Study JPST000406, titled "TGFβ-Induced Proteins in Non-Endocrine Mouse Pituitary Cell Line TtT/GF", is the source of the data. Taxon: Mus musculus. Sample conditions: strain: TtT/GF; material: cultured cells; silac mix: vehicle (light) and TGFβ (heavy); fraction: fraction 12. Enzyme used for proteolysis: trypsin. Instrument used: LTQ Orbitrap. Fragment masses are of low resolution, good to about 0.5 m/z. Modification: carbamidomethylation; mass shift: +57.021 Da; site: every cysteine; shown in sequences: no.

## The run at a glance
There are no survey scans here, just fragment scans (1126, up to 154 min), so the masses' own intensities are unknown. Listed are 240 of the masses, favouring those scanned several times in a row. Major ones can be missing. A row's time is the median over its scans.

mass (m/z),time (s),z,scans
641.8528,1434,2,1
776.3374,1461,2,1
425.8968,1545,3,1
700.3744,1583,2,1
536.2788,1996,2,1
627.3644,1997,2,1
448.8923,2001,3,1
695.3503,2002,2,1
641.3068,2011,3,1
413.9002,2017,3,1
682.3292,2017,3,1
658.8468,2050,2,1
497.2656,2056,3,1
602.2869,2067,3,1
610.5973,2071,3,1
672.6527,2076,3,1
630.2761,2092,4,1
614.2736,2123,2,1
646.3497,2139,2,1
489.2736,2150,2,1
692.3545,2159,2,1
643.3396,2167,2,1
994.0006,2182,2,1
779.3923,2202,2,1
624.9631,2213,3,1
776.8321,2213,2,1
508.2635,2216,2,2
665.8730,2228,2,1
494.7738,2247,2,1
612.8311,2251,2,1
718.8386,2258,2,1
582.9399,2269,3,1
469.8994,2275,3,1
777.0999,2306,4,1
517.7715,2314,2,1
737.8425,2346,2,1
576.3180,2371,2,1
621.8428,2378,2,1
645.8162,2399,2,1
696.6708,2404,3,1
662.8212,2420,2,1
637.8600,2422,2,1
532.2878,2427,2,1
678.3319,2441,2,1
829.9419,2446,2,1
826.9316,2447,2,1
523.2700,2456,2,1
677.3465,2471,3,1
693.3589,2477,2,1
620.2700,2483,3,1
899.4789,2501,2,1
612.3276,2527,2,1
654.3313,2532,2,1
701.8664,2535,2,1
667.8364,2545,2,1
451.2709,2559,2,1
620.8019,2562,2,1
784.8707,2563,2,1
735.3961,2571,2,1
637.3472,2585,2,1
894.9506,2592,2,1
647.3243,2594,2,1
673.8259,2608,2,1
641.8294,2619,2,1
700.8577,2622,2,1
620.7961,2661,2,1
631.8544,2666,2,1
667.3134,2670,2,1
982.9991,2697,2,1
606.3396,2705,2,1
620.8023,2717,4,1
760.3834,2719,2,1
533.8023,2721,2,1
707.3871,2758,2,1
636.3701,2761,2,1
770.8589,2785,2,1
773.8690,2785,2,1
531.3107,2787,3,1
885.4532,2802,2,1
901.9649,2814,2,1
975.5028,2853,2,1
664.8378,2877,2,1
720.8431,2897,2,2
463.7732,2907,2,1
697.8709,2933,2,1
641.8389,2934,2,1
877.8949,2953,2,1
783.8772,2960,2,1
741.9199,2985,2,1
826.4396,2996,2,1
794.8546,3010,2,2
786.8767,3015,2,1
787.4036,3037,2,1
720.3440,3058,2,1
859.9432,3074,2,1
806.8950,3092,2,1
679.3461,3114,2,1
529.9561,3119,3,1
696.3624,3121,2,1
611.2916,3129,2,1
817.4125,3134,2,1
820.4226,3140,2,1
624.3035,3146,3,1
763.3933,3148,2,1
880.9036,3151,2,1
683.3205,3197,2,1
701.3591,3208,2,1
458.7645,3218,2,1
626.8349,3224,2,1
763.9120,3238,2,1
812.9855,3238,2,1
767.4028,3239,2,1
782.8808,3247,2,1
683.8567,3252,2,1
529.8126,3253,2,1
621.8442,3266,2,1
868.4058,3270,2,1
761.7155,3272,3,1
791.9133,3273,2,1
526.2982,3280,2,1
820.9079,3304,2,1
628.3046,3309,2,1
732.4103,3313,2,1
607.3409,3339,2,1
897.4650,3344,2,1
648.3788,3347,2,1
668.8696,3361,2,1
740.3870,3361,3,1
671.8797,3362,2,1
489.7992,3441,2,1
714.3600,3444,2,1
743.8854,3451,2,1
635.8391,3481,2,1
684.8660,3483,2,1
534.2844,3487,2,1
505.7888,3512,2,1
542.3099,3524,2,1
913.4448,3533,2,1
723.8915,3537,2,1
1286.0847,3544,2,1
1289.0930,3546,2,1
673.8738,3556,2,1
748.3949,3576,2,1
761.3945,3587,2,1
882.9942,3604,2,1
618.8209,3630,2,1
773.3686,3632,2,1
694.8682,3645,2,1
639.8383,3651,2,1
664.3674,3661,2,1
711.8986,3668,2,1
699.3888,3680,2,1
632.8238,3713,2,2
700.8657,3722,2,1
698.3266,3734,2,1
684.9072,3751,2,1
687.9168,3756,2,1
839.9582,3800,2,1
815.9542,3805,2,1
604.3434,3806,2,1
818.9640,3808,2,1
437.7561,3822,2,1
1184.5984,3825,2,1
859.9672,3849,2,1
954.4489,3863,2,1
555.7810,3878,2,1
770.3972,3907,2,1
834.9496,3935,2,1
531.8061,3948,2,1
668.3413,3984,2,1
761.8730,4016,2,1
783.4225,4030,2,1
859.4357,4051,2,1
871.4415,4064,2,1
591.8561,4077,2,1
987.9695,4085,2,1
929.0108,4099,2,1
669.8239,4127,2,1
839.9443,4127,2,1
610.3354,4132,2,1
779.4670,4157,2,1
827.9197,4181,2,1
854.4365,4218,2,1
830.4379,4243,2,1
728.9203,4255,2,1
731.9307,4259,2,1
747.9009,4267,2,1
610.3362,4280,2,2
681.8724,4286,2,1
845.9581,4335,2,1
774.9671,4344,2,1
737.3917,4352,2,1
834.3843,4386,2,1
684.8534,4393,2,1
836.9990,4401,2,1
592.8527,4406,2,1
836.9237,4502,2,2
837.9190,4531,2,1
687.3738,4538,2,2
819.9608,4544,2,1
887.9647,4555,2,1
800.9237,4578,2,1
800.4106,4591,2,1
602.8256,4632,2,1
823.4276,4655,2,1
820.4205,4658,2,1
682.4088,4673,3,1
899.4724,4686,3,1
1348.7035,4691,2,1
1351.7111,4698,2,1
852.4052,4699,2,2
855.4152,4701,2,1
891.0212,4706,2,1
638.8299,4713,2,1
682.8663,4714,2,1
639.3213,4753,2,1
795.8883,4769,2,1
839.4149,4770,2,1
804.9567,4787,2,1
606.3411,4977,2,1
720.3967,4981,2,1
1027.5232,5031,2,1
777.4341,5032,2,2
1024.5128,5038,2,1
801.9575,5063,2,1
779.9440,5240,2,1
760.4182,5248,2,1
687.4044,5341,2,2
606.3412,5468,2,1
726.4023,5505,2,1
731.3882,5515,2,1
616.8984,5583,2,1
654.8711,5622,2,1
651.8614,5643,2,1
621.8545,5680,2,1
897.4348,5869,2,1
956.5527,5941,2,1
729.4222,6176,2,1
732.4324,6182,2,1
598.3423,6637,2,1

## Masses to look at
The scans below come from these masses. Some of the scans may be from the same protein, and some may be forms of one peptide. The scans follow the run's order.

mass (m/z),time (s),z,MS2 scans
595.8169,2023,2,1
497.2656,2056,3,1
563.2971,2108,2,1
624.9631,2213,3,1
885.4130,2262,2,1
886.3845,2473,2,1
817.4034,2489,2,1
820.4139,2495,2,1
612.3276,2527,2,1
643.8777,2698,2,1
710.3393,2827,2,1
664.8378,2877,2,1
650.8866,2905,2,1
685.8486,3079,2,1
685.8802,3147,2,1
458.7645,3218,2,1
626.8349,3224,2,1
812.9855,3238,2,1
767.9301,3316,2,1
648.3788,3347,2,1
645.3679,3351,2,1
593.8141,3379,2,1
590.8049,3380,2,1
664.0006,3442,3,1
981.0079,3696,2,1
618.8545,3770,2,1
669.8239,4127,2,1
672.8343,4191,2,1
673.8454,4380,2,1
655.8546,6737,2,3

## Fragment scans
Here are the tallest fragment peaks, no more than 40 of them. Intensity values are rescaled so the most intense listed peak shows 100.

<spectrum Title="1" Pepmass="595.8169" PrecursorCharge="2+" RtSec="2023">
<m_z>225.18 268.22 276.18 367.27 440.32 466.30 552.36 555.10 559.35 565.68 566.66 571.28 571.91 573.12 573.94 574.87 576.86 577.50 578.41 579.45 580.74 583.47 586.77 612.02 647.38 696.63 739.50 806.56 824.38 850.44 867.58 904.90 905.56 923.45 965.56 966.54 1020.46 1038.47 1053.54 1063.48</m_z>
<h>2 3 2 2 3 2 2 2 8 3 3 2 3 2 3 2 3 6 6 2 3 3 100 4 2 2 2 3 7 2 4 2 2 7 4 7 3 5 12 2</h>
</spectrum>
Best match: HSVQCLVVDK[Label:13C(6)]
Match confidence: 0.99
Matched peaks: 225.18 (b2), 268.22 (y2), 367.27 (y3), 466.30 (y4), 586.77 (precursor-H2O(2+)), 739.50 (y6), 824.38 (b7), 850.44 (y7-NH3), 867.58 (y7), 923.45 (b8), 966.54 (y8), 1020.46 (b9-H2O), 1038.47 (b9), 1053.54 (y9)

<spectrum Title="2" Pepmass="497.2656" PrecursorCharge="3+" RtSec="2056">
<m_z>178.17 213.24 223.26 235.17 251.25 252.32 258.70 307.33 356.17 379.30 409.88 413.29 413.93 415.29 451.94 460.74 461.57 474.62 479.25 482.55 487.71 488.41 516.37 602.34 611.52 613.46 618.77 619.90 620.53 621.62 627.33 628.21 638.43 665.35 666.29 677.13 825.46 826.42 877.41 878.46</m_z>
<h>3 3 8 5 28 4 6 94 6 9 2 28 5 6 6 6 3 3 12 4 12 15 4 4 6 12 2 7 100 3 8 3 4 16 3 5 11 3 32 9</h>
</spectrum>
Best match: HLPSTEPDPHVVR[Label:13C(6)]
Match confidence: 0.99
Matched peaks: 223.26 (a2), 251.25 (b2), 258.70 (y4(2+)), 307.33 (y5(2+)), 379.30 (y3), 413.29 (y7(2+)), 487.71 (b9(2+)), 516.37 (y4), 613.46 (y5), 620.53 (y11(2+)), 665.35 (b6), 666.29 (b6 M+1), 677.13 (y12(2+)), 825.46 (y7), 826.42 (y7 M+1), 877.41 (b8), 878.46 (b8 M+1)

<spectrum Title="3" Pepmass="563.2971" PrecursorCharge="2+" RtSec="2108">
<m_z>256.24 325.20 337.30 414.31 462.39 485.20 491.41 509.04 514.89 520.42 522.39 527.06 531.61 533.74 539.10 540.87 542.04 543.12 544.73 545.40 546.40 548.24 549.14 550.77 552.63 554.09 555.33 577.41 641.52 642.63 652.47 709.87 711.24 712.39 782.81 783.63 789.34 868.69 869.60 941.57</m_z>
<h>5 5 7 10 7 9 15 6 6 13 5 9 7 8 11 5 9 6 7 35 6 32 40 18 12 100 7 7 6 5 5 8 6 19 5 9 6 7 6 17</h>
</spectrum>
Best match: LASAAYPDPSK[Label:13C(6)]
Match confidence: 0.99
Matched peaks: 325.20 (b4-H2O), 337.30 (y3), 414.31 (b5), 554.09 (precursor-H2O(2+)), 577.41 (b6), 712.39 (y6), 783.63 (y7), 789.34 (b8), 941.57 (y9)

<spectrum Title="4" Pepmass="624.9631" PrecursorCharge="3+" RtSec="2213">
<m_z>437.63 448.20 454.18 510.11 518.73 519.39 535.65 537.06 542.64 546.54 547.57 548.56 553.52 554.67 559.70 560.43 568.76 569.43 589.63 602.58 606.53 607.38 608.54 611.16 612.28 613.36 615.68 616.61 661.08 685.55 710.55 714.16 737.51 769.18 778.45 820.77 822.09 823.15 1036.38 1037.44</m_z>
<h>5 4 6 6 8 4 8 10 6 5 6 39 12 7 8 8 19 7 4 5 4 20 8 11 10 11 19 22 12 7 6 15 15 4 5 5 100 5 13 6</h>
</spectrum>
Best match: TESEGHCPTHIAVLCR[Label:13C(6)]
Match confidence: 0.99
Matched peaks: 454.18 (y3), 537.06 (y9(2+)), 548.56 (y14(3+)), 553.52 (y4), 568.76 (b10(2+)), 607.38 (y5-NH3), 608.54 (y5-NH3 M+1), 613.36 (a6), 616.61 (b11-H2O(2+) or y10(2+)), 661.08 (b12(2+)), 685.55 (y11(2+)), 710.55 (b13(2+)), 714.16 (y12(2+)), 737.51 (y6), 778.45 (y13(2+)), 822.09 (y14(2+))

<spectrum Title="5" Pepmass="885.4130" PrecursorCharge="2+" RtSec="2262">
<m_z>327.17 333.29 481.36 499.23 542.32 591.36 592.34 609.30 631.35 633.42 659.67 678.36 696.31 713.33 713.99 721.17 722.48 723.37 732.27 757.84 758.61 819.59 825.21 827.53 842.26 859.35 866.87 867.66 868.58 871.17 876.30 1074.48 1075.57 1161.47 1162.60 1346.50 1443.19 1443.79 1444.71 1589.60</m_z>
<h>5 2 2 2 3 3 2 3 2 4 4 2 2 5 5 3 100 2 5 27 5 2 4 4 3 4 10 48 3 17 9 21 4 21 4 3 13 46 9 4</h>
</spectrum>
Best match: SPAAPGQSPTGSVCYER[Label:13C(6)]
Match confidence: 0.99
Matched peaks: 327.17 (b4), 591.36 (b7-H2O), 609.30 (b7), 633.42 (y4), 678.36 (b8-H2O), 696.31 (b8), 713.33 (y13-H2O(2+)), 722.48 (y13(2+)), 732.27 (y5), 757.84 (y14(2+)), 859.35 (y7-NH3), 876.30 (y7), 1074.48 (y9), 1075.57 (y9 M+1), 1161.47 (y10), 1162.60 (y10 M+1), 1346.50 (y12), 1443.79 (y13), 1444.71 (y13 M+1), 1589.60 (b16)

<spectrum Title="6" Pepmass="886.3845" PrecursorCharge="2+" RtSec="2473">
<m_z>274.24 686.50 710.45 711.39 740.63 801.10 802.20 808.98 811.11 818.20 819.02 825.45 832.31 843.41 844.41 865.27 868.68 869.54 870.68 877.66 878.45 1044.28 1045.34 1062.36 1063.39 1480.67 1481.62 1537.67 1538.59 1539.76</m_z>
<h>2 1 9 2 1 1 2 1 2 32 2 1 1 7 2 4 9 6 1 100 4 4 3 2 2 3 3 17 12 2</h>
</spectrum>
Best match: HPGCYTCADCGLNLK[Label:13C(6)]
Match confidence: 0.90
Matched peaks: 274.24 (b3-H2O), 710.45 (y6), 711.39 (y6 M+1), 818.20 (y14(2+)), 877.66 (precursor-H2O(2+)), 1044.28 (b9-H2O), 1045.34 (b9-H2O M+1), 1062.36 (b9), 1063.39 (b9 M+1), 1480.67 (y12), 1481.62 (y12 M+1), 1537.67 (y13), 1538.59 (y13 M+1)

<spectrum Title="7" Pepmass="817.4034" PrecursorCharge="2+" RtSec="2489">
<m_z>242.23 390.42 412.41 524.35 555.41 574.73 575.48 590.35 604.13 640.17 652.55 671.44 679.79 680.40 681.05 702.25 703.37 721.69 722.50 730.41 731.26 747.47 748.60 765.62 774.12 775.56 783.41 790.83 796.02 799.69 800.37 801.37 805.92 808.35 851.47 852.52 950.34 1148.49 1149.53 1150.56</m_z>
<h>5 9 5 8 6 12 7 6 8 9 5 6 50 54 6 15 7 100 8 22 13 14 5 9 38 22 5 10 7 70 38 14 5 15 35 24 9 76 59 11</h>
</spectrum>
Best match: SSTPLPTVSSSAENTR
Match confidence: 0.99
Matched peaks: 390.42 (y3), 555.41 (a6), 574.73 (y11(2+)), 590.35 (y5), 679.79 (y13(2+)), 730.41 (y14(2+)), 747.47 (y7-NH3), 748.60 (y7-NH3 M+1), 774.12 (y15(2+)), 783.41 (b8), 808.35 (precursor-H2O(2+)), 851.47 (y8), 950.34 (y9), 1148.49 (y11), 1149.53 (y11 M+1)

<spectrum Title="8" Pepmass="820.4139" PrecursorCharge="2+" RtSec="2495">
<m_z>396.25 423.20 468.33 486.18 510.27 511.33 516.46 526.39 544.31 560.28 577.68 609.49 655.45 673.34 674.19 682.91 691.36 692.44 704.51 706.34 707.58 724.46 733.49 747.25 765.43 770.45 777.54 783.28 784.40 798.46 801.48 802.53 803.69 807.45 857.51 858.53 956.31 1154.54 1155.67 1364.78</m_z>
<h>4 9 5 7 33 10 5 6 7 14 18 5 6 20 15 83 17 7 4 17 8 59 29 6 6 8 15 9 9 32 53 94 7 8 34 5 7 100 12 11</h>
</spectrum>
Compared with scan 7, the neutral mass is about 6.02 Da heavier. Recurring here: that scan's b8. Moved by the same mass, divided by the ion's charge: scan 7's y3 to 396.25, y8 to 857.51, y9 to 956.31, y11 to 1154.54, y11(2+) to 577.68.
Best match: SSTPLPTVSSSAENTR[Label:13C(6)]
Match confidence: 0.99
Matched peaks: 396.25 (y3), 468.33 (b5-H2O), 486.18 (b5), 577.68 (y11(2+)), 682.91 (y13(2+)), 724.46 (y14-H2O(2+)), 733.49 (y14(2+)), 765.43 (b8-H2O), 770.45 (y7), 783.28 (b8), 857.51 (y8), 858.53 (y8 M+1), 956.31 (y9), 1154.54 (y11), 1155.67 (y11 M+1), 1364.78 (y13)

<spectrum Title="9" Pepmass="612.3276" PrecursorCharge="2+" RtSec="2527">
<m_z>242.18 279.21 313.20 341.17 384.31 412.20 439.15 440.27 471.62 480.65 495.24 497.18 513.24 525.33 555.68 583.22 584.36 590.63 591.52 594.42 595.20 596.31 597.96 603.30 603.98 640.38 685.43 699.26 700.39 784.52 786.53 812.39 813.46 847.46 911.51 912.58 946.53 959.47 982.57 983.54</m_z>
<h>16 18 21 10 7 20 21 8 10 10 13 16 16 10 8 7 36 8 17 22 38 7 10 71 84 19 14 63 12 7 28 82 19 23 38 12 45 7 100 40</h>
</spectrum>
Best match: IQAVIDSGVCR[Label:13C(6)]
Match confidence: 0.99
Matched peaks: 242.18 (b2), 313.20 (b3), 341.17 (y2), 384.31 (a4), 412.20 (b4), 440.27 (y3), 497.18 (y4), 525.33 (b5), 555.68 (y10(2+)), 584.36 (y5), 603.30 (precursor-H2O(2+)), 640.38 (b6), 699.26 (y6), 700.39 (y6 M+1), 784.52 (b8), 812.39 (y7), 813.46 (y7 M+1), 911.51 (y8), 912.58 (y8 M+1), 982.57 (y9), 983.54 (y9 M+1)

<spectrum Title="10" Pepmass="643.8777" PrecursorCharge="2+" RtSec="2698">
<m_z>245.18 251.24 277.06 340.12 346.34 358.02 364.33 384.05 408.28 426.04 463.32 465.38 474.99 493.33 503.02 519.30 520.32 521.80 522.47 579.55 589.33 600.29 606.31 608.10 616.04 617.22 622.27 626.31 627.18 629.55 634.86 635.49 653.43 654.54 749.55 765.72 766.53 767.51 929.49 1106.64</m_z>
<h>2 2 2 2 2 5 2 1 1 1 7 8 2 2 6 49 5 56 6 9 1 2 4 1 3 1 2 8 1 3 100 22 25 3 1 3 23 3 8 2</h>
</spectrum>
Best match: EDLYLK[Label:13C(6)]PIQR[Label:13C(6)]
Match confidence: 0.99
Matched peaks: 245.18 (b2), 340.12 (b3-H2O), 358.02 (b3), 465.38 (y7(2+)), 493.33 (a4), 519.30 (y4), 520.32 (y4 M+1), 521.80 (y8(2+)), 579.55 (y9(2+)), 606.31 (a5), 634.86 (precursor-H2O(2+)), 653.43 (y5), 654.54 (y5 M+1), 766.53 (y6), 767.51 (y6 M+1), 929.49 (y7), 1106.64 (b9)

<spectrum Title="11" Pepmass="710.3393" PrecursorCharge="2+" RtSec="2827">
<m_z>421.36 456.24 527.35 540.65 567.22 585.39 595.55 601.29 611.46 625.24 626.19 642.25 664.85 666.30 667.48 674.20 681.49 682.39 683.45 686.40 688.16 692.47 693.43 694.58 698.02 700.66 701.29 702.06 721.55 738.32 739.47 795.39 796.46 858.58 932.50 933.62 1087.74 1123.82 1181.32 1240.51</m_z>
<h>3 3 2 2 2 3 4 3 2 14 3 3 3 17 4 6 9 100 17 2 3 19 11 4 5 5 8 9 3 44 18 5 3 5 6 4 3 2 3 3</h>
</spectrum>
Best match: WGDEHIPGSPYR[Label:13C(6)]
Match confidence: 0.85
Not ruled out: something unlisted, 0.15
Matched peaks: 567.22 (y5-H2O), 585.39 (y5), 625.24 (b5), 626.19 (b5 M+1), 682.39 (y6), 683.45 (y6 M+1), 701.29 (precursor-H2O(2+)), 738.32 (b6), 739.47 (b6 M+1), 795.39 (y7), 796.46 (y7 M+1), 932.50 (y8), 933.62 (y8 M+1)

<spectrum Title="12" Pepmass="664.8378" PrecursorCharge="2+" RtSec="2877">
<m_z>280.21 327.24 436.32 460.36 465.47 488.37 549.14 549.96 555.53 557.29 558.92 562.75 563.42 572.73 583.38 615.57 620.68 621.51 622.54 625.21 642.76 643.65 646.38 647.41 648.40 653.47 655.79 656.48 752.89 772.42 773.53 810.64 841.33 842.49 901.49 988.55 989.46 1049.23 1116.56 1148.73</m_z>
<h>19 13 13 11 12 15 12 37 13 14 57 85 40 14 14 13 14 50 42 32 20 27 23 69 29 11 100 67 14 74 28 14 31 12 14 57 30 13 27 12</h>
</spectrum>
Best match: VLQSEFCNAVR[Label:13C(6)]
Match confidence: 0.99
Matched peaks: 280.21 (y2), 465.47 (y4), 557.29 (b5), 558.92 (y9(2+)), 615.57 (y10(2+)), 625.21 (y5), 655.79 (precursor-H2O(2+)), 772.42 (y6), 773.53 (y6 M+1), 901.49 (y7), 988.55 (y8), 989.46 (y8 M+1), 1116.56 (y9)

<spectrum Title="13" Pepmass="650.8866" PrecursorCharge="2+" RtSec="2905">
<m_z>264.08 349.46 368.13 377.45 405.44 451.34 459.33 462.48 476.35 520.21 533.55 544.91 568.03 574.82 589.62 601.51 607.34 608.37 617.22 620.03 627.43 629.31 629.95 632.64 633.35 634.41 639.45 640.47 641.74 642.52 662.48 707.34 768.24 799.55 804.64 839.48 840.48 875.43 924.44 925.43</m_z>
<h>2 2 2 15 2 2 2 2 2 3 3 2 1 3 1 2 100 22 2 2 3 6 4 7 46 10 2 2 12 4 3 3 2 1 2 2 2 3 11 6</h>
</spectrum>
Best match: ILAQAAAEGVPVR[Label:13C(6)]
Match confidence: 0.99
Matched peaks: 377.45 (y3), 459.33 (y4-NH3), 476.35 (y4), 533.55 (y5), 639.45 (b7), 641.74 (precursor-H2O(2+)), 662.48 (y6), 875.43 (y9), 924.44 (b10), 925.43 (b10 M+1)

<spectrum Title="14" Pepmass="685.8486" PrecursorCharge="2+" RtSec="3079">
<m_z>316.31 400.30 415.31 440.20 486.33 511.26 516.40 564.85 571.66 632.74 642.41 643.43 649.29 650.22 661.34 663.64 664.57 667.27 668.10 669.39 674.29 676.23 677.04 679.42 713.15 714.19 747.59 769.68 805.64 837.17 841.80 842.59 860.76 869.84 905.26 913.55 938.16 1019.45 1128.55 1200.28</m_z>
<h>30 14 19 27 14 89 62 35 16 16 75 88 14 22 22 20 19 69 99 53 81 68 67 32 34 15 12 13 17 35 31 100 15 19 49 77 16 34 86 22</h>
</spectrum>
Best match: EISQAYYTVYK[Label:13C(6)]
Match confidence: 0.99
Matched peaks: 316.31 (y2), 415.31 (y3), 440.20 (b4-H2O), 516.40 (y4), 564.85 (y9(2+)), 679.42 (y5), 842.59 (y6), 913.55 (y7), 1128.55 (y9)

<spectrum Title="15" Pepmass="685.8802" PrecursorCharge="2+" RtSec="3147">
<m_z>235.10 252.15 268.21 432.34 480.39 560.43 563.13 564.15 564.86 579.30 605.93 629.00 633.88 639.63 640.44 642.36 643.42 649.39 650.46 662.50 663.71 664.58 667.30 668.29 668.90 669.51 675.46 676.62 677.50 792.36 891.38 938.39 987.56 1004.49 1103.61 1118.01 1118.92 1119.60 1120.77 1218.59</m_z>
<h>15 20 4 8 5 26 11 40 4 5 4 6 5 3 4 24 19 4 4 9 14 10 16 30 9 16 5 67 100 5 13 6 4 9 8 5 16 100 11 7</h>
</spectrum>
Best match: NHPQMIAVLVDK[Label:13C(6)]
Match confidence: 0.99
Matched peaks: 235.10 (b2-NH3), 252.15 (b2), 268.21 (y2), 480.39 (y4), 560.43 (y10(2+)), 579.30 (y5), 629.00 (y11(2+)), 676.62 (precursor-H2O(2+)), 792.36 (b7), 891.38 (b8), 987.56 (b9-NH3), 1004.49 (b9), 1103.61 (b10), 1119.60 (y10), 1120.77 (y10 M+1), 1218.59 (b11)

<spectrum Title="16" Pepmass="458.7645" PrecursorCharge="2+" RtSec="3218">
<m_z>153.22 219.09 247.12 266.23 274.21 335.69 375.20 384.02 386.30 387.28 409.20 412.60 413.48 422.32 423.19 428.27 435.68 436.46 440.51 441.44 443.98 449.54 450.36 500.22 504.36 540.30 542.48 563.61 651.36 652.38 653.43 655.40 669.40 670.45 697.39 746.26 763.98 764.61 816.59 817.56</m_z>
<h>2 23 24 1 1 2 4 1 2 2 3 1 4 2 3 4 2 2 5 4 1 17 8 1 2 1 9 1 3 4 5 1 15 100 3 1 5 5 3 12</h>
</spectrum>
Best match: VFQEFIK[Label:13C(6)]
Match confidence: 0.99
Matched peaks: 219.09 (a2), 247.12 (b2), 375.20 (b3), 409.20 (y6(2+)), 413.48 (y3), 449.54 (precursor-H2O(2+)), 542.48 (y4), 651.36 (b5), 652.38 (y5-H2O), 653.43 (y5-NH3), 670.45 (y5), 764.61 (b6), 817.56 (y6)

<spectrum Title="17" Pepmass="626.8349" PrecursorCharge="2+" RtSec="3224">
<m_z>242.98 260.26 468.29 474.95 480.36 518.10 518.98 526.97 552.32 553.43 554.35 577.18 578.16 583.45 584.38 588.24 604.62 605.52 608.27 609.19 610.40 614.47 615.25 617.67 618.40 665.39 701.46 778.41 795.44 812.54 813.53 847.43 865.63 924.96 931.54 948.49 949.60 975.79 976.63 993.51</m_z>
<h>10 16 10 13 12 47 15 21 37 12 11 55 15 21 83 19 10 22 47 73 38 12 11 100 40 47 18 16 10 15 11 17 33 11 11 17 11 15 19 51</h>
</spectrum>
Best match: VCQSLINLDGK[Label:13C(6)]
Match confidence: 0.99
Matched peaks: 260.26 (b2), 552.32 (y5), 553.43 (y5 M+1), 577.18 (y10(2+)), 588.24 (b5), 617.67 (precursor-H2O(2+)), 665.39 (y6), 701.46 (b6), 778.41 (y7), 847.43 (y8-H2O), 865.63 (y8), 976.63 (y9-NH3), 993.51 (y9)

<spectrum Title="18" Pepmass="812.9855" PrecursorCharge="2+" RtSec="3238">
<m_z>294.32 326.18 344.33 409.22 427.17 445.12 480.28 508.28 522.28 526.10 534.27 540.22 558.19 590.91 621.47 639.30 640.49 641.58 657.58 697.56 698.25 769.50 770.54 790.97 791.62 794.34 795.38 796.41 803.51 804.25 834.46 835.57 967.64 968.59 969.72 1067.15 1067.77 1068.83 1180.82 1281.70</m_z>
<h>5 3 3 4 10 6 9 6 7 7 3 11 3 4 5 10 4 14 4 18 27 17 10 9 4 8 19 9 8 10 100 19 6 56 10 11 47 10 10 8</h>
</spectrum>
Best match: TEITIVK[Label:13C(6)]PQESVLR[Label:13C(6)]
Match confidence: 0.99
Matched peaks: 294.32 (y2), 326.18 (b3-H2O), 344.33 (b3), 427.17 (b4-H2O), 445.12 (b4), 480.28 (y4), 534.27 (y9(2+)), 540.22 (b5-H2O), 558.19 (b5), 590.91 (y10(2+)), 639.30 (b6-H2O), 640.49 (b6-H2O M+1), 641.58 (y11(2+)), 698.25 (y12(2+)), 791.62 (b7), 804.25 (precursor-H2O(2+)), 834.46 (y7), 835.57 (y7 M+1), 968.59 (y8), 969.72 (y8 M+1), 1067.77 (y9), 1068.83 (y9 M+1), 1180.82 (y10), 1281.70 (y11)

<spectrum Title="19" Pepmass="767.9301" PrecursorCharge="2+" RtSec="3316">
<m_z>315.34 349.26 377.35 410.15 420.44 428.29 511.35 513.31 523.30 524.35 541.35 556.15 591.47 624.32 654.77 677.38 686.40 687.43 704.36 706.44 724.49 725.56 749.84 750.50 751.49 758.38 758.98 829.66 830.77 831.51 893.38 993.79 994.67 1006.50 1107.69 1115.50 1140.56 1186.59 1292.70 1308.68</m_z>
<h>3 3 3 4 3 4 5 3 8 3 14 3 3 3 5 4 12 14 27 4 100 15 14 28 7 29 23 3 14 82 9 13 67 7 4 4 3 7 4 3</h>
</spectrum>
Best match: LINSLYPEGQAPVK[Label:13C(6)]
Match confidence: 0.90
Matched peaks: 349.26 (y3), 410.15 (b4-H2O), 420.44 (y4), 428.29 (b4), 513.31 (a5), 523.30 (b5-H2O), 541.35 (b5), 686.40 (b6-H2O), 687.43 (b6-NH3), 704.36 (b6), 758.98 (precursor-H2O(2+)), 831.51 (y8), 994.67 (y9), 1107.69 (y10), 1115.50 (b10), 1186.59 (b11), 1308.68 (y12)

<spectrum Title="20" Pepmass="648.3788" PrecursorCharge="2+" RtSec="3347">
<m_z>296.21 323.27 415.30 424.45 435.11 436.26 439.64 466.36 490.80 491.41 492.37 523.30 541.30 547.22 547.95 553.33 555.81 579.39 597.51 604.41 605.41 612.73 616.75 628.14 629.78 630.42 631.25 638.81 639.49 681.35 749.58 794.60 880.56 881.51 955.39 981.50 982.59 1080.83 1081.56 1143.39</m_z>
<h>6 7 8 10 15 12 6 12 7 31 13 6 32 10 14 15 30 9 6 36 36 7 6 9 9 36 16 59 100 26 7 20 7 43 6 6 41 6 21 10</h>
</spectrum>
Best match: LTVTSLQETGLK[Label:13C(6)]
Match confidence: 0.99
Matched peaks: 296.21 (b3-H2O), 323.27 (y3), 415.30 (b4), 424.45 (y4), 541.30 (y10(2+)), 553.33 (y5), 597.51 (b6-H2O), 639.49 (precursor-H2O(2+)), 681.35 (y6), 794.60 (y7), 881.51 (y8), 955.39 (b9-H2O), 982.59 (y9), 1081.56 (y10)

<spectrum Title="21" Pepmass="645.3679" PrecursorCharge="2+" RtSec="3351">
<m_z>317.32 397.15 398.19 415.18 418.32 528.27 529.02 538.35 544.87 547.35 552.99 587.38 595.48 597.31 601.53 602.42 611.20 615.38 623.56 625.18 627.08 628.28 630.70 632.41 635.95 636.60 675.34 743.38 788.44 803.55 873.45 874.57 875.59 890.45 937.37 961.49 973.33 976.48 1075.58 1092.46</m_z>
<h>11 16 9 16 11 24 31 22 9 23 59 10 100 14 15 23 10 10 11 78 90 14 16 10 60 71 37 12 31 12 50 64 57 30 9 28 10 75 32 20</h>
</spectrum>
Compared with scan 20, this peptide measures about 6.02 Da lighter. Recurring here: that scan's b4. Moved by the same mass: that scan's y3 to 317.32, y4 to 418.32, y5 to 547.35, y6 to 675.34, y7 to 788.44.
Best match: LTVTSLQETGLK
Match confidence: 0.99
Matched peaks: 317.32 (y3), 397.15 (b4-H2O), 415.18 (b4), 418.32 (y4), 538.35 (y10(2+)), 547.35 (y5), 587.38 (a6), 597.31 (b6-H2O), 615.38 (b6), 636.60 (precursor-H2O(2+)), 675.34 (y6), 743.38 (b7), 788.44 (y7), 976.48 (y9), 1075.58 (y10)

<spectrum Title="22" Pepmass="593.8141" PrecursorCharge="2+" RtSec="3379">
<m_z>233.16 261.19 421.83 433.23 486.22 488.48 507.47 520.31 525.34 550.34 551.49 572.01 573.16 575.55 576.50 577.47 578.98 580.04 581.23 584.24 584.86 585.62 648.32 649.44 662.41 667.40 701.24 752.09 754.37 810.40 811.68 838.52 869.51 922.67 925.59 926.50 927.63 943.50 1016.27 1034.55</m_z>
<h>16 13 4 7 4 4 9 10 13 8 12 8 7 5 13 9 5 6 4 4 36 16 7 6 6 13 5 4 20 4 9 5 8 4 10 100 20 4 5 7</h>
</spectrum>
Best match: FLGDSAAGMAIK[Label:13C(6)]
Match confidence: 0.99
Matched peaks: 233.16 (a2), 261.19 (b2), 433.23 (b4), 507.47 (y5-H2O), 520.31 (b5), 525.34 (y5), 584.86 (precursor-H2O(2+)), 662.41 (b7), 667.40 (y7), 754.37 (y8), 869.51 (y9), 926.50 (y10), 927.63 (y10 M+1), 1034.55 (b11)

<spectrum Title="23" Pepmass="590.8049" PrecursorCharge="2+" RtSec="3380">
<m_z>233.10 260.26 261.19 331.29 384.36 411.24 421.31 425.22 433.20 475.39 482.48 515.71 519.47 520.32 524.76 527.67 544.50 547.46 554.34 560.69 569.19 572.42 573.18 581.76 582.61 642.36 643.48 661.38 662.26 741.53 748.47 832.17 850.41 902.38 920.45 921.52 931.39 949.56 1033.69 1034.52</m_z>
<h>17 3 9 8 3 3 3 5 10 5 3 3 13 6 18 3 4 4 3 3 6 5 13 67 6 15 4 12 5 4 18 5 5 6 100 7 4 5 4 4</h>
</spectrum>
Against scan 22, the neutral mass is about 6.02 Da lighter. Shared peaks include scan 22's b2, b4, b5 and b11. Shifted by that mass: scan 22's y5 to 519.47, y7 to 661.38, y8 to 748.47, y10 to 920.45.
Best match: FLGDSAAGMAIK
Match confidence: 0.99
Matched peaks: 233.10 (a2), 260.26 (y2), 261.19 (b2), 331.29 (y3), 433.20 (b4), 519.47 (y5), 520.32 (b5), 572.42 (y6-H2O), 581.76 (precursor-H2O(2+)), 661.38 (y7), 748.47 (y8), 850.41 (b9), 902.38 (y10-H2O), 920.45 (y10), 1033.69 (y11), 1034.52 (b11)

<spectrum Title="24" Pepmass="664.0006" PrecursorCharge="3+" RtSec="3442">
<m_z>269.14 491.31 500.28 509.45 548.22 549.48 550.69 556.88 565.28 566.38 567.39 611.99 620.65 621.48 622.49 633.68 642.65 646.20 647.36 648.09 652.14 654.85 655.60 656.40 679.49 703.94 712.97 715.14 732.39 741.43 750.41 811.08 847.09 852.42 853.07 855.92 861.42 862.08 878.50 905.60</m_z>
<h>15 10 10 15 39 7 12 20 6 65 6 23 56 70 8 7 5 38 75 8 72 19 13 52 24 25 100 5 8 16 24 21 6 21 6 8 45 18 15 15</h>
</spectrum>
Best match: MHTTFEHDIQALGTQVR[Label:13C(6)]
Match confidence: 0.99
Matched peaks: 269.14 (b2), 491.31 (y4-H2O or b8-H2O(2+)), 500.28 (b8(2+)), 509.45 (y4), 549.48 (y5-NH3), 556.88 (b9(2+)), 566.38 (y5), 567.39 (y5 M+1), 611.99 (b10-H2O(2+)), 620.65 (y16(3+) or b10(2+)), 647.36 (b11-H2O(2+)), 656.40 (b11(2+)), 679.49 (y6), 703.94 (b12-H2O(2+)), 712.97 (b12(2+)), 741.43 (b13(2+)), 750.41 (y7), 811.08 (y14(2+)), 847.09 (b15-H2O(2+)), 855.92 (b15(2+)), 861.42 (y15(2+)), 878.50 (y8), 905.60 (b16(2+))

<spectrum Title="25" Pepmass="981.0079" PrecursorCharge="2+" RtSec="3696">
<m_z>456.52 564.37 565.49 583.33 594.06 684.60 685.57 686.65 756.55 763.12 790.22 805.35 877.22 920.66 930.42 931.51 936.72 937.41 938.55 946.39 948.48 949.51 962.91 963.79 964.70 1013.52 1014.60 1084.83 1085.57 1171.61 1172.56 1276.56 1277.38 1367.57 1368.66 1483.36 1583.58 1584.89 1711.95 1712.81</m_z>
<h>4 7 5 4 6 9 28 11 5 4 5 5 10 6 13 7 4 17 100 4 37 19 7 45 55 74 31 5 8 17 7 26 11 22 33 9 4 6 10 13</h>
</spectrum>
Best match: TYITDPVSAPCAPPLQPK[Label:13C(6)]
Match confidence: 0.99
Matched peaks: 594.06 (b5), 684.60 (y13(2+)), 685.57 (y6), 686.65 (y6 M+1), 756.55 (y7), 790.22 (b7), 877.22 (b8), 930.42 (b9-H2O or y17(2+)), 948.48 (b9), 949.51 (b9 M+1), 1013.52 (y9), 1014.60 (y9 M+1), 1171.61 (y11), 1172.56 (y11 M+1), 1276.56 (b12), 1277.38 (b12 M+1), 1367.57 (y13), 1711.95 (b16), 1712.81 (b16 M+1)

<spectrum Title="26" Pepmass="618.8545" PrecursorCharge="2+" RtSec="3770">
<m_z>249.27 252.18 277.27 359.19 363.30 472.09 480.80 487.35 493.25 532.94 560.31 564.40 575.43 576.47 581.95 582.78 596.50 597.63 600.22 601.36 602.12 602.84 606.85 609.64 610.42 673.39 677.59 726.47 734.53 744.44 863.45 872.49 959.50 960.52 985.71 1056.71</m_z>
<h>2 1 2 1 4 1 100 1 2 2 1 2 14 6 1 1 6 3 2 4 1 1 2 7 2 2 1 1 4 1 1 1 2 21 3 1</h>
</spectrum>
Best match: LYPEGLAQLAR[Label:13C(6)]
Match confidence: 0.99
Matched peaks: 480.80 (y9(2+)), 493.25 (y4), 564.40 (y5), 673.39 (b6), 734.53 (y7), 960.52 (y9), 985.71 (b9)

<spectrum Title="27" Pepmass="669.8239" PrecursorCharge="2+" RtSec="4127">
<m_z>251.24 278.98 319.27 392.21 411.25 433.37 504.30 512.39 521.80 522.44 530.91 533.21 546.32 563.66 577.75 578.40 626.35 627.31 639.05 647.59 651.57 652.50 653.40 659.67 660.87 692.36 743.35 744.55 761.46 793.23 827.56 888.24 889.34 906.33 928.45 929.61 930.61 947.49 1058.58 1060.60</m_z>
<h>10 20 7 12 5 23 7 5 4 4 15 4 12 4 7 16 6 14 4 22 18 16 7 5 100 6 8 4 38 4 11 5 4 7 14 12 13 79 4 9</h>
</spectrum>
Best match: DYIWNTLNSGR
Match confidence: 0.99
Matched peaks: 251.24 (a2), 278.98 (b2), 319.27 (y3), 392.21 (b3), 433.37 (y4), 530.91 (y9(2+)), 546.32 (y5), 578.40 (b4), 647.59 (y6), 660.87 (precursor-H2O(2+)), 692.36 (b5), 743.35 (y7-H2O), 761.46 (y7), 793.23 (b6), 906.33 (b7), 930.61 (y8-NH3), 947.49 (y8), 1060.60 (y9)

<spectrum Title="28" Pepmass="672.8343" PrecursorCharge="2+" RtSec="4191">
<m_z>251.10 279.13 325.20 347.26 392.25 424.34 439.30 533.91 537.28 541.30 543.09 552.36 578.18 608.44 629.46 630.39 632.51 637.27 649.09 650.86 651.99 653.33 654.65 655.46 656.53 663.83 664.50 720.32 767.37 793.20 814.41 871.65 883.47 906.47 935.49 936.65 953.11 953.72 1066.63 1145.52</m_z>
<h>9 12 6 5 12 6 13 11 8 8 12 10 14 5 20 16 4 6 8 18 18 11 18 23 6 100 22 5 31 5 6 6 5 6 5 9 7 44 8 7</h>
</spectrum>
Compared with scan 27, the neutral mass is about 6.02 Da heavier. Recurring here: that scan's b2, b3, b4, b6 and b7. Moved by the same mass: scan 27's y3 to 325.20, y4 to 439.30, y5 to 552.36, y6 to 653.33, y7 to 767.37.
Best match: DYIWNTLNSGR[Label:13C(6)]
Match confidence: 0.99
Matched peaks: 251.10 (a2), 279.13 (b2), 325.20 (y3), 392.25 (b3), 439.30 (y4), 533.91 (y9(2+)), 552.36 (y5), 578.18 (b4), 653.33 (y6), 663.83 (precursor-H2O(2+)), 767.37 (y7), 793.20 (b6), 906.47 (b7), 935.49 (y8-H2O), 953.72 (y8), 1066.63 (y9)

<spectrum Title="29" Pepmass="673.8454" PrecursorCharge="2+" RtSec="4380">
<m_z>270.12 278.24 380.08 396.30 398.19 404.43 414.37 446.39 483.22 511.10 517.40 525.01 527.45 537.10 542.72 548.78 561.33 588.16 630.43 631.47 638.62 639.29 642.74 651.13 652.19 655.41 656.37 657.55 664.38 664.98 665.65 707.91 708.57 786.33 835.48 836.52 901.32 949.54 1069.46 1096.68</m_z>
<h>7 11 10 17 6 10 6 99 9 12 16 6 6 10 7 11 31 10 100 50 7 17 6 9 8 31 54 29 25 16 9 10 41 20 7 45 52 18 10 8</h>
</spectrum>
Best match: none found

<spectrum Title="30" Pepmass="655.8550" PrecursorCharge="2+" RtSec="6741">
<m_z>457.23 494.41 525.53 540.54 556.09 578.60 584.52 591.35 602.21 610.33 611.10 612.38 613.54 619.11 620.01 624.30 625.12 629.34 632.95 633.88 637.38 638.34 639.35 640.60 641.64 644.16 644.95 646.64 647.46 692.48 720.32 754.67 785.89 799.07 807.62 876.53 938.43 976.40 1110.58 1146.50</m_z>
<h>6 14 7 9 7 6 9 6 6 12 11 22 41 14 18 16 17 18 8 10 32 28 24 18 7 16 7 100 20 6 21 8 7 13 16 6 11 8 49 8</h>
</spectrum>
Best match: TVTAMDVVYALK
Match confidence: 0.40
Not ruled out: something unlisted, 0.60
Matched peaks: 494.41 (y4), 556.09 (y10(2+)), 591.35 (a6), 602.21 (b6-NH3), 619.11 (b6), 646.64 (precursor-H2O(2+)), 692.48 (y6), 807.62 (y7), 938.43 (y8), 1110.58 (y10), 1146.50 (b11-H2O)

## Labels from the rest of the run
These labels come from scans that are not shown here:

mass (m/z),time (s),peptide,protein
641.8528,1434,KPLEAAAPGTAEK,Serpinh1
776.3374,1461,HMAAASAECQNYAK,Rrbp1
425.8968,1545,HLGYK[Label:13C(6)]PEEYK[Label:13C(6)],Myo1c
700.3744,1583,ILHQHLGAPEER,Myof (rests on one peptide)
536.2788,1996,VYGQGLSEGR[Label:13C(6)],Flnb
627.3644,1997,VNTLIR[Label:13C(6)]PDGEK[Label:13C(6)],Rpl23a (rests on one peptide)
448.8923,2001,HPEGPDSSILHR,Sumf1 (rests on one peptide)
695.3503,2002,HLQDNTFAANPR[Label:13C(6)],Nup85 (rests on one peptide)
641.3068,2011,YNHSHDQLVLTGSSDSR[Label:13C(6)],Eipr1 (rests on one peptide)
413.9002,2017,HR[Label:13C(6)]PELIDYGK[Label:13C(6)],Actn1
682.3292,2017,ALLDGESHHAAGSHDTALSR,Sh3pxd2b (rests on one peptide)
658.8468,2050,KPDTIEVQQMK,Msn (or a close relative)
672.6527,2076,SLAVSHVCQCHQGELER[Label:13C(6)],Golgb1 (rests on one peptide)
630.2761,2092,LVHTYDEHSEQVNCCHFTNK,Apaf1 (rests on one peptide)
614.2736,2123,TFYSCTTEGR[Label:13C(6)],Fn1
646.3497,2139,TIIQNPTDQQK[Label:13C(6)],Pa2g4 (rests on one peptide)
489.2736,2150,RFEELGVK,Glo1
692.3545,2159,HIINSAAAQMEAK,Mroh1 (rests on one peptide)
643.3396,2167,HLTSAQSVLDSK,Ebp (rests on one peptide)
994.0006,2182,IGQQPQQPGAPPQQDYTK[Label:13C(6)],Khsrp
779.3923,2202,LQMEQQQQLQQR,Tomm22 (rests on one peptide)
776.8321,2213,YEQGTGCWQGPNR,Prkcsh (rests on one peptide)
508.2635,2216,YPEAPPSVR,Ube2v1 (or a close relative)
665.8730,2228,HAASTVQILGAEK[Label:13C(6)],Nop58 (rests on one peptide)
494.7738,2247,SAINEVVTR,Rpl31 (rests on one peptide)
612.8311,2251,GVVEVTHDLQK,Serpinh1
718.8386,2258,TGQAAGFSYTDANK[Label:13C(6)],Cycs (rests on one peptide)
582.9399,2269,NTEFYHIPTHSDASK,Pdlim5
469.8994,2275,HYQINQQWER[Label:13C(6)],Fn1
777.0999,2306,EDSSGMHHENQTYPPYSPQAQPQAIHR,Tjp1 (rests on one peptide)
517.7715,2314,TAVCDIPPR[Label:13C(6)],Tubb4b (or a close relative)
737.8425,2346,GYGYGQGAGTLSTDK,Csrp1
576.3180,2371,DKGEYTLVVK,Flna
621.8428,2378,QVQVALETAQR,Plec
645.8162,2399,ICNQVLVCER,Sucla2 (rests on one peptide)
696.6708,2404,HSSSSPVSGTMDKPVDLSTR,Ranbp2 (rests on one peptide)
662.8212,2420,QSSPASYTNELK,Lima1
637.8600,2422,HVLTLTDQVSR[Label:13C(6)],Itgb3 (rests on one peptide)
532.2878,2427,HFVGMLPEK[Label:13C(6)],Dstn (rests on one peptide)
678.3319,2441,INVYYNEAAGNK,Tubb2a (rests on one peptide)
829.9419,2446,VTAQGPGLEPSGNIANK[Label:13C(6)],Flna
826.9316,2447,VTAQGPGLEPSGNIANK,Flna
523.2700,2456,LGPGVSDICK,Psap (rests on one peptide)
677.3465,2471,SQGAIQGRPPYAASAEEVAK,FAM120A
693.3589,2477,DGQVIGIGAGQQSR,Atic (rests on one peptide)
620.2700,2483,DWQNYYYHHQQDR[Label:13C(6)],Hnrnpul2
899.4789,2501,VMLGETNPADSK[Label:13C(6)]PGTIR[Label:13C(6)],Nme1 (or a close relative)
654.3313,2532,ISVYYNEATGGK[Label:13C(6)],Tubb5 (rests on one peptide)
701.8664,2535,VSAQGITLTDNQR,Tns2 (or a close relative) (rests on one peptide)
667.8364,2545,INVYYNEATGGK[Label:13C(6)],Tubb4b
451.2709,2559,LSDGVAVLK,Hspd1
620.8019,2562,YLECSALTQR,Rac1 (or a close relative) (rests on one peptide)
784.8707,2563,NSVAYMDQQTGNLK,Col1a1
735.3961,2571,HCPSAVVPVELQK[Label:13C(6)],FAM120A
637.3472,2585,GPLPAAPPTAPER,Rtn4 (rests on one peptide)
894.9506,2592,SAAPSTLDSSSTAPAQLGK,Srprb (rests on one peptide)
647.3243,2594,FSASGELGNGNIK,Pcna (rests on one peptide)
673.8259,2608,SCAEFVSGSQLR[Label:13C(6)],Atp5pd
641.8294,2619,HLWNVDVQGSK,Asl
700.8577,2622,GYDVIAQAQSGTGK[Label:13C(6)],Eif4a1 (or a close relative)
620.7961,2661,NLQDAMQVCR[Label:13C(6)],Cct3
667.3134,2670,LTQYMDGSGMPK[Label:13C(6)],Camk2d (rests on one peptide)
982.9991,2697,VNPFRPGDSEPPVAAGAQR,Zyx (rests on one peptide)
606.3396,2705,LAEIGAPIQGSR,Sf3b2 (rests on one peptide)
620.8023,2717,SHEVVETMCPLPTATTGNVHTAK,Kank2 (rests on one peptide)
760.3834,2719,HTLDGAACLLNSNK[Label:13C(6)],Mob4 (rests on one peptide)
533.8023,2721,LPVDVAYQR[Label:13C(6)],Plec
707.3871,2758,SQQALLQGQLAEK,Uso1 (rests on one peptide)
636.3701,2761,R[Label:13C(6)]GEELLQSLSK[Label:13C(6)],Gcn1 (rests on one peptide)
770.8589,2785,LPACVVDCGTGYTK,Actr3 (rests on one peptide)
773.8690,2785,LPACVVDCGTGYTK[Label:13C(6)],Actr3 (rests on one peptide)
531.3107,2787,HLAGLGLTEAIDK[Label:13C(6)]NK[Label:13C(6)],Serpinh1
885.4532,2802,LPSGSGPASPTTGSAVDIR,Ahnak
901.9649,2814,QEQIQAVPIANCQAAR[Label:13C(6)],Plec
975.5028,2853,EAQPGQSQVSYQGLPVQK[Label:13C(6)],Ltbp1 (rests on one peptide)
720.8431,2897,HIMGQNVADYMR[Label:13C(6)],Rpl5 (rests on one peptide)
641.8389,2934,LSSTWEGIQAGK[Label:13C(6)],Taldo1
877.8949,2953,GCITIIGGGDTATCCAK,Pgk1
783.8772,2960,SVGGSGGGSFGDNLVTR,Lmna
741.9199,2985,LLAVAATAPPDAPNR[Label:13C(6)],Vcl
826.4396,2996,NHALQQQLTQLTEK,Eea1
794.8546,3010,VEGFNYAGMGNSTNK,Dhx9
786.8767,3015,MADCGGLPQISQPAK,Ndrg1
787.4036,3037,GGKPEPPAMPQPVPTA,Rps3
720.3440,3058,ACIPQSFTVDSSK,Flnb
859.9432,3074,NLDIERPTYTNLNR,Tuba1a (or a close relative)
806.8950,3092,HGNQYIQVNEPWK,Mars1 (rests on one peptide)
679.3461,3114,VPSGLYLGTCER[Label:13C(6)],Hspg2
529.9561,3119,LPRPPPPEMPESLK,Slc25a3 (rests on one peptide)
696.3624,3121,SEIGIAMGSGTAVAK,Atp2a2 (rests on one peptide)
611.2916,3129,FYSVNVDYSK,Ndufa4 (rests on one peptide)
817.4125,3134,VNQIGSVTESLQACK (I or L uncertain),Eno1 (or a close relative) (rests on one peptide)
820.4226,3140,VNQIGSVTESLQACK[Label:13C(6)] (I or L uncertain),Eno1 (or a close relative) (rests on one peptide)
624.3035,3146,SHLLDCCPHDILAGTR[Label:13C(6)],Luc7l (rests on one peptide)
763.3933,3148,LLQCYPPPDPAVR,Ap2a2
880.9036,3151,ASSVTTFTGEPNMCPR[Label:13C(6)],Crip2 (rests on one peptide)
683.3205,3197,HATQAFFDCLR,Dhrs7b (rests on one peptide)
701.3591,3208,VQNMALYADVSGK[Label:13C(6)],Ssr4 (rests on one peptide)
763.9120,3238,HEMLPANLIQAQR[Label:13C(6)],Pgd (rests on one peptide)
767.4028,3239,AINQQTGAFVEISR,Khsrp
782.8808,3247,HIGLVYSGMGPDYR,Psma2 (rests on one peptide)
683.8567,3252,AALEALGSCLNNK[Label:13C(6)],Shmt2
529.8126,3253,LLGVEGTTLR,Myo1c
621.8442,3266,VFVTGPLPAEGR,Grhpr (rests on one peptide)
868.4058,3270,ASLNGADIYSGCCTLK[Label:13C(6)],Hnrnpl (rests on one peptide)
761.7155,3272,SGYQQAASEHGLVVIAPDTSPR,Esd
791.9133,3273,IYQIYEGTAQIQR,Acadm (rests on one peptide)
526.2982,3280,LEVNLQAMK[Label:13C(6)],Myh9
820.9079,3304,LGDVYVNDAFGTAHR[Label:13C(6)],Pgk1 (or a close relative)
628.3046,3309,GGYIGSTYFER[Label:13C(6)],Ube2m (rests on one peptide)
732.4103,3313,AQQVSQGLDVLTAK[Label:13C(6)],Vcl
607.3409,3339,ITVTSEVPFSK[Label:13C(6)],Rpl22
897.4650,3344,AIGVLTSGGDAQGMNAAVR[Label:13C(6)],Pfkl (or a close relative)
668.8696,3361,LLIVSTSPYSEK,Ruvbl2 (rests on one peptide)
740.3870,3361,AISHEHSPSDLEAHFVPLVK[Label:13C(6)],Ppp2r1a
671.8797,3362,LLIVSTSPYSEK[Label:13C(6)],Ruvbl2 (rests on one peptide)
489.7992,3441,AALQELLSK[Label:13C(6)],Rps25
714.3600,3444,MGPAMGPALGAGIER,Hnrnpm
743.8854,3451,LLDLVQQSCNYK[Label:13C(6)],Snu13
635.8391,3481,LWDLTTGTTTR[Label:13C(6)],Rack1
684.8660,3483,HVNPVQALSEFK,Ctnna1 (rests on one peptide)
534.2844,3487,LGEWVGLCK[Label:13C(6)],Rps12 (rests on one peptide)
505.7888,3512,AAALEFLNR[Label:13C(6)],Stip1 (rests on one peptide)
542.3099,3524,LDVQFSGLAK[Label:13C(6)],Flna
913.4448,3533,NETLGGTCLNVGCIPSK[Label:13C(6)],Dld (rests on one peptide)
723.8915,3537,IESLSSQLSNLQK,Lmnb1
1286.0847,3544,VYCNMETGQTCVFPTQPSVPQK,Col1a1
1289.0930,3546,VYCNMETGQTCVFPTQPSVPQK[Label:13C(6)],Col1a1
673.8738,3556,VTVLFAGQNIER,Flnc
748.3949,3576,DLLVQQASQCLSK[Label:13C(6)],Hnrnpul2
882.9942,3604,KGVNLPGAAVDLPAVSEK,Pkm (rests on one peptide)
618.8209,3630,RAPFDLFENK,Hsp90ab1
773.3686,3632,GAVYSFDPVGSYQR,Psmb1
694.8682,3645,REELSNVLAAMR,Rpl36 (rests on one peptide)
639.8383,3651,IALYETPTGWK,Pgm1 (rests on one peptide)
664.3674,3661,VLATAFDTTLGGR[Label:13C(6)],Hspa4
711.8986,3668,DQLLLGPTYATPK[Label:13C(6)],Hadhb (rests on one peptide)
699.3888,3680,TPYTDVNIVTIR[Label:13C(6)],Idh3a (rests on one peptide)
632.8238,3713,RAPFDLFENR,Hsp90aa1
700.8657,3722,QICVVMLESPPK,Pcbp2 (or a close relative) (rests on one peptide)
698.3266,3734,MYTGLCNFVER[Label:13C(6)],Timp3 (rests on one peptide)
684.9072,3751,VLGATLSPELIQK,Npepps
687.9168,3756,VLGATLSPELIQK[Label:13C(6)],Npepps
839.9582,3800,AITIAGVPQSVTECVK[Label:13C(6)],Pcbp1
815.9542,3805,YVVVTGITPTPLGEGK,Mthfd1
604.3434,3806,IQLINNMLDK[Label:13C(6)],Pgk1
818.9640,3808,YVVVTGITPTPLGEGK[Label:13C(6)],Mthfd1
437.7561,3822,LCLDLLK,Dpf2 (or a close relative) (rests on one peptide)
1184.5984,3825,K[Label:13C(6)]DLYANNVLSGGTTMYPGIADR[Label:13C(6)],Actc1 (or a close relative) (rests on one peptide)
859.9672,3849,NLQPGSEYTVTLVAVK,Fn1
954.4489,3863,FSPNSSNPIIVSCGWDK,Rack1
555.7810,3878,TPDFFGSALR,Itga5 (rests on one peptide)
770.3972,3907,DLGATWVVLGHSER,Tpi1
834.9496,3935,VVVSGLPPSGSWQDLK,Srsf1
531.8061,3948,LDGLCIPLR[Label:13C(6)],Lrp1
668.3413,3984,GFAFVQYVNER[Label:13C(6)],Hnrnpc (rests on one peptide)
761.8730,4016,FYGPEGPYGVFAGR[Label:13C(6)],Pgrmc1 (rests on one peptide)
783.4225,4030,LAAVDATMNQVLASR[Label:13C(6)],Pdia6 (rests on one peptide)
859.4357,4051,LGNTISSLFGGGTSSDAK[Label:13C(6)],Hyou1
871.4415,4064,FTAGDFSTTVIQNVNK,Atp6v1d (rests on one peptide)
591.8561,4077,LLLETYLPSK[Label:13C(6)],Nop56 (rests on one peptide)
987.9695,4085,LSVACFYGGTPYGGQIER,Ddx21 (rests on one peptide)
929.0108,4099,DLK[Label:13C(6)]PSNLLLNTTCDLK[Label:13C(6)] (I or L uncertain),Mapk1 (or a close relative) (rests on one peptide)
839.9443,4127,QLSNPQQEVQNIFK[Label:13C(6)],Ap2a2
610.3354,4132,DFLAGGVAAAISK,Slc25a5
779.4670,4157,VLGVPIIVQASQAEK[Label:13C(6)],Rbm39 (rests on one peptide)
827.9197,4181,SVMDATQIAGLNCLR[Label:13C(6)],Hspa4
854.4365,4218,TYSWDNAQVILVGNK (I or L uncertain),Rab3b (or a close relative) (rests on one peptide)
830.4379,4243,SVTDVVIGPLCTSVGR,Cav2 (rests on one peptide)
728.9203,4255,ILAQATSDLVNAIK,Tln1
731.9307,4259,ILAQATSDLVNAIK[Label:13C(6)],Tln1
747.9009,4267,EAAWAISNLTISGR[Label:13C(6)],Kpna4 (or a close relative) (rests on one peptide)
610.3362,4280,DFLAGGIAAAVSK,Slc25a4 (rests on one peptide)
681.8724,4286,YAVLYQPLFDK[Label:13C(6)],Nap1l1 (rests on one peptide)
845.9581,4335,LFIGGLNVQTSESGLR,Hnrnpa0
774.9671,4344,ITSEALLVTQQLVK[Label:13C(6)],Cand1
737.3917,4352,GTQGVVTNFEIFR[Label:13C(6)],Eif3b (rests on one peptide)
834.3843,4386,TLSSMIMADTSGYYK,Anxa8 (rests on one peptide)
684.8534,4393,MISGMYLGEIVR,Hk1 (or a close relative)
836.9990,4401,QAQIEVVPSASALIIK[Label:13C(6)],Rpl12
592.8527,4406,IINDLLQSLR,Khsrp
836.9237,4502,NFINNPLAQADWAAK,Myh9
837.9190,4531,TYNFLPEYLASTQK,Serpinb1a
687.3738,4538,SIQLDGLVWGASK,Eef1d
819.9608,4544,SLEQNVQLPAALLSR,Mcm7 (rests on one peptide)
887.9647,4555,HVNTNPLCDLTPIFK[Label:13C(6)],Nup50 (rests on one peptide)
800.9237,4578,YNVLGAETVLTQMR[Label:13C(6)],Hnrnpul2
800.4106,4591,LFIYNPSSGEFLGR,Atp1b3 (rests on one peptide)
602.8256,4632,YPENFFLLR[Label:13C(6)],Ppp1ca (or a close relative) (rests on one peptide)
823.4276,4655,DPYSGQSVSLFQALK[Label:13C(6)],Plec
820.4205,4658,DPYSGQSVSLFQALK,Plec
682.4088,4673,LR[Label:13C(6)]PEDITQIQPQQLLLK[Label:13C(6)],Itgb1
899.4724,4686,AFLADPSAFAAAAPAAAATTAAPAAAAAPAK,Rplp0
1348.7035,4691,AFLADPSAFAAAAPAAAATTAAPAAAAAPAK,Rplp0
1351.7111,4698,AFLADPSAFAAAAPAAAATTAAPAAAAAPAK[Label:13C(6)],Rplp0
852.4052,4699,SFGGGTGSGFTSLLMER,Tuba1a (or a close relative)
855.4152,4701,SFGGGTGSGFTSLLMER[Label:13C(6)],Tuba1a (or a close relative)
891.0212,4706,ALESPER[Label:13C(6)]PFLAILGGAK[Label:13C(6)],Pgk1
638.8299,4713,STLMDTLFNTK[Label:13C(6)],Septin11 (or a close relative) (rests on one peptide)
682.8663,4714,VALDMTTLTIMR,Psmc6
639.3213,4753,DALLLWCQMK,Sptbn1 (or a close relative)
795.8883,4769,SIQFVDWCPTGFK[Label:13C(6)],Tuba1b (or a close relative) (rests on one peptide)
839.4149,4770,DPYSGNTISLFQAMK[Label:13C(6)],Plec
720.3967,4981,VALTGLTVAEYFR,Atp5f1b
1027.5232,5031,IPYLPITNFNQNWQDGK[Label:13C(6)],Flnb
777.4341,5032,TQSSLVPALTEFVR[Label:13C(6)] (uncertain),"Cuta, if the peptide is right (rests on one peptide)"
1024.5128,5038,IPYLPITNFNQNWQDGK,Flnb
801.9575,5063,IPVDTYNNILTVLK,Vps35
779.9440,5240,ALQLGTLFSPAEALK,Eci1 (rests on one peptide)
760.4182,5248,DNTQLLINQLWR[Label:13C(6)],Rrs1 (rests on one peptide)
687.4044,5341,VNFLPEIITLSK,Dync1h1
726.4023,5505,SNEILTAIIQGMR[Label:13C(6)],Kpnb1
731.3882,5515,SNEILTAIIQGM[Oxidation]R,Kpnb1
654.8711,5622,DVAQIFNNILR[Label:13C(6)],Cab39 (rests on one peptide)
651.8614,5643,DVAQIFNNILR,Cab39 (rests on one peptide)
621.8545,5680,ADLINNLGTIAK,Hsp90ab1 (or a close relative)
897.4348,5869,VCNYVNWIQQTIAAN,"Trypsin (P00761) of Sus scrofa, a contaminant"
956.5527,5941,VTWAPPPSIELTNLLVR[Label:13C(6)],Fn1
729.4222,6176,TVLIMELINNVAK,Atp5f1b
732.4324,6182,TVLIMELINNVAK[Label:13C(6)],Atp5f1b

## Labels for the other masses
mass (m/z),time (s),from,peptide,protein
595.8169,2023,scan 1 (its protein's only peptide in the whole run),HSVQCLVVDK[Label:13C(6)],Chm (rests on one peptide)
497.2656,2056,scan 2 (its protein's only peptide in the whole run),HLPSTEPDPHVVR[Label:13C(6)],Hnrnpul1 (rests on one peptide)
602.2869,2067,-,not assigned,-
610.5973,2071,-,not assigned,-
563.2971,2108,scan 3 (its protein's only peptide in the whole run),LASAAYPDPSK[Label:13C(6)],Yars1 (rests on one peptide)
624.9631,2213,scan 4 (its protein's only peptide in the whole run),TESEGHCPTHIAVLCR[Label:13C(6)],Crot (rests on one peptide)
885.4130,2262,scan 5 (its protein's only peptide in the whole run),SPAAPGQSPTGSVCYER[Label:13C(6)],Csde1 (rests on one peptide)
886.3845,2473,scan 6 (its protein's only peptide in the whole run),HPGCYTCADCGLNLK[Label:13C(6)],Pdlim2 (rests on one peptide)
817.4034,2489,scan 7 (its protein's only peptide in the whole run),SSTPLPTVSSSAENTR,Tmpo (rests on one peptide)
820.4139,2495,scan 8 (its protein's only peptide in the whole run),SSTPLPTVSSSAENTR[Label:13C(6)],Tmpo (rests on one peptide)
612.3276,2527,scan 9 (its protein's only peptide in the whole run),IQAVIDSGVCR[Label:13C(6)],Kpna6 (rests on one peptide)
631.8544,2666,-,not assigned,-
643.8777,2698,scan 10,EDLYLK[Label:13C(6)]PIQR[Label:13C(6)],Eef2
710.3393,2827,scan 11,WGDEHIPGSPYR[Label:13C(6)],Flna
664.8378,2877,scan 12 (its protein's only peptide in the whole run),VLQSEFCNAVR[Label:13C(6)],Lin7c (rests on one peptide)
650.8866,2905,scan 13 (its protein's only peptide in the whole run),ILAQAAAEGVPVR[Label:13C(6)],Yif1b (rests on one peptide)
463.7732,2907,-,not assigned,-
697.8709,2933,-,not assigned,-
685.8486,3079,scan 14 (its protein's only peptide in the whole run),EISQAYYTVYK[Label:13C(6)],Anxa3 (rests on one peptide)
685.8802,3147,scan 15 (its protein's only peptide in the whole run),NHPQMIAVLVDK[Label:13C(6)],Ncbp1 (rests on one peptide)
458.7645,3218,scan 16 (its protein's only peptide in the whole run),VFQEFIK[Label:13C(6)],Anxa6 (rests on one peptide)
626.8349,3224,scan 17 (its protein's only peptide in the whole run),VCQSLINLDGK[Label:13C(6)],Pip4p2 (rests on one peptide)
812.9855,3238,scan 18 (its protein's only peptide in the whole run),TEITIVK[Label:13C(6)]PQESVLR[Label:13C(6)],Septin9 (rests on one peptide)
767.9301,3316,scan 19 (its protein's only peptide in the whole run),LINSLYPEGQAPVK[Label:13C(6)],Tagln2 (rests on one peptide)
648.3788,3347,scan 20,LTVTSLQETGLK[Label:13C(6)],Flnc
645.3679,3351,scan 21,LTVTSLQETGLK,Flnc
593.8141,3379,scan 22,FLGDSAAGMAIK[Label:13C(6)],Hyou1
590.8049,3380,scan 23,FLGDSAAGMAIK,Hyou1
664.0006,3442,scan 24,MHTTFEHDIQALGTQVR[Label:13C(6)],Sptbn1
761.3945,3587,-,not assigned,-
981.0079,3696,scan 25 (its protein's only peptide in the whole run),TYITDPVSAPCAPPLQPK[Label:13C(6)],Lpp (rests on one peptide)
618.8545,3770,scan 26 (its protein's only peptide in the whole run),LYPEGLAQLAR[Label:13C(6)],Atp6v0d1 (rests on one peptide)
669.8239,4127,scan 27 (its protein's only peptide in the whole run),DYIWNTLNSGR,Cs (rests on one peptide)
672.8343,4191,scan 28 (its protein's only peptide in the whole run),DYIWNTLNSGR[Label:13C(6)],Cs (rests on one peptide)
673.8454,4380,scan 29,not assigned,-
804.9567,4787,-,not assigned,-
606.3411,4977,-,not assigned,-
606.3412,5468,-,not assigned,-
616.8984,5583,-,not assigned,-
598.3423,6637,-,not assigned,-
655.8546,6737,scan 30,TVTAMDVVYALK (only a guess),"H4c1, if the peptide is right"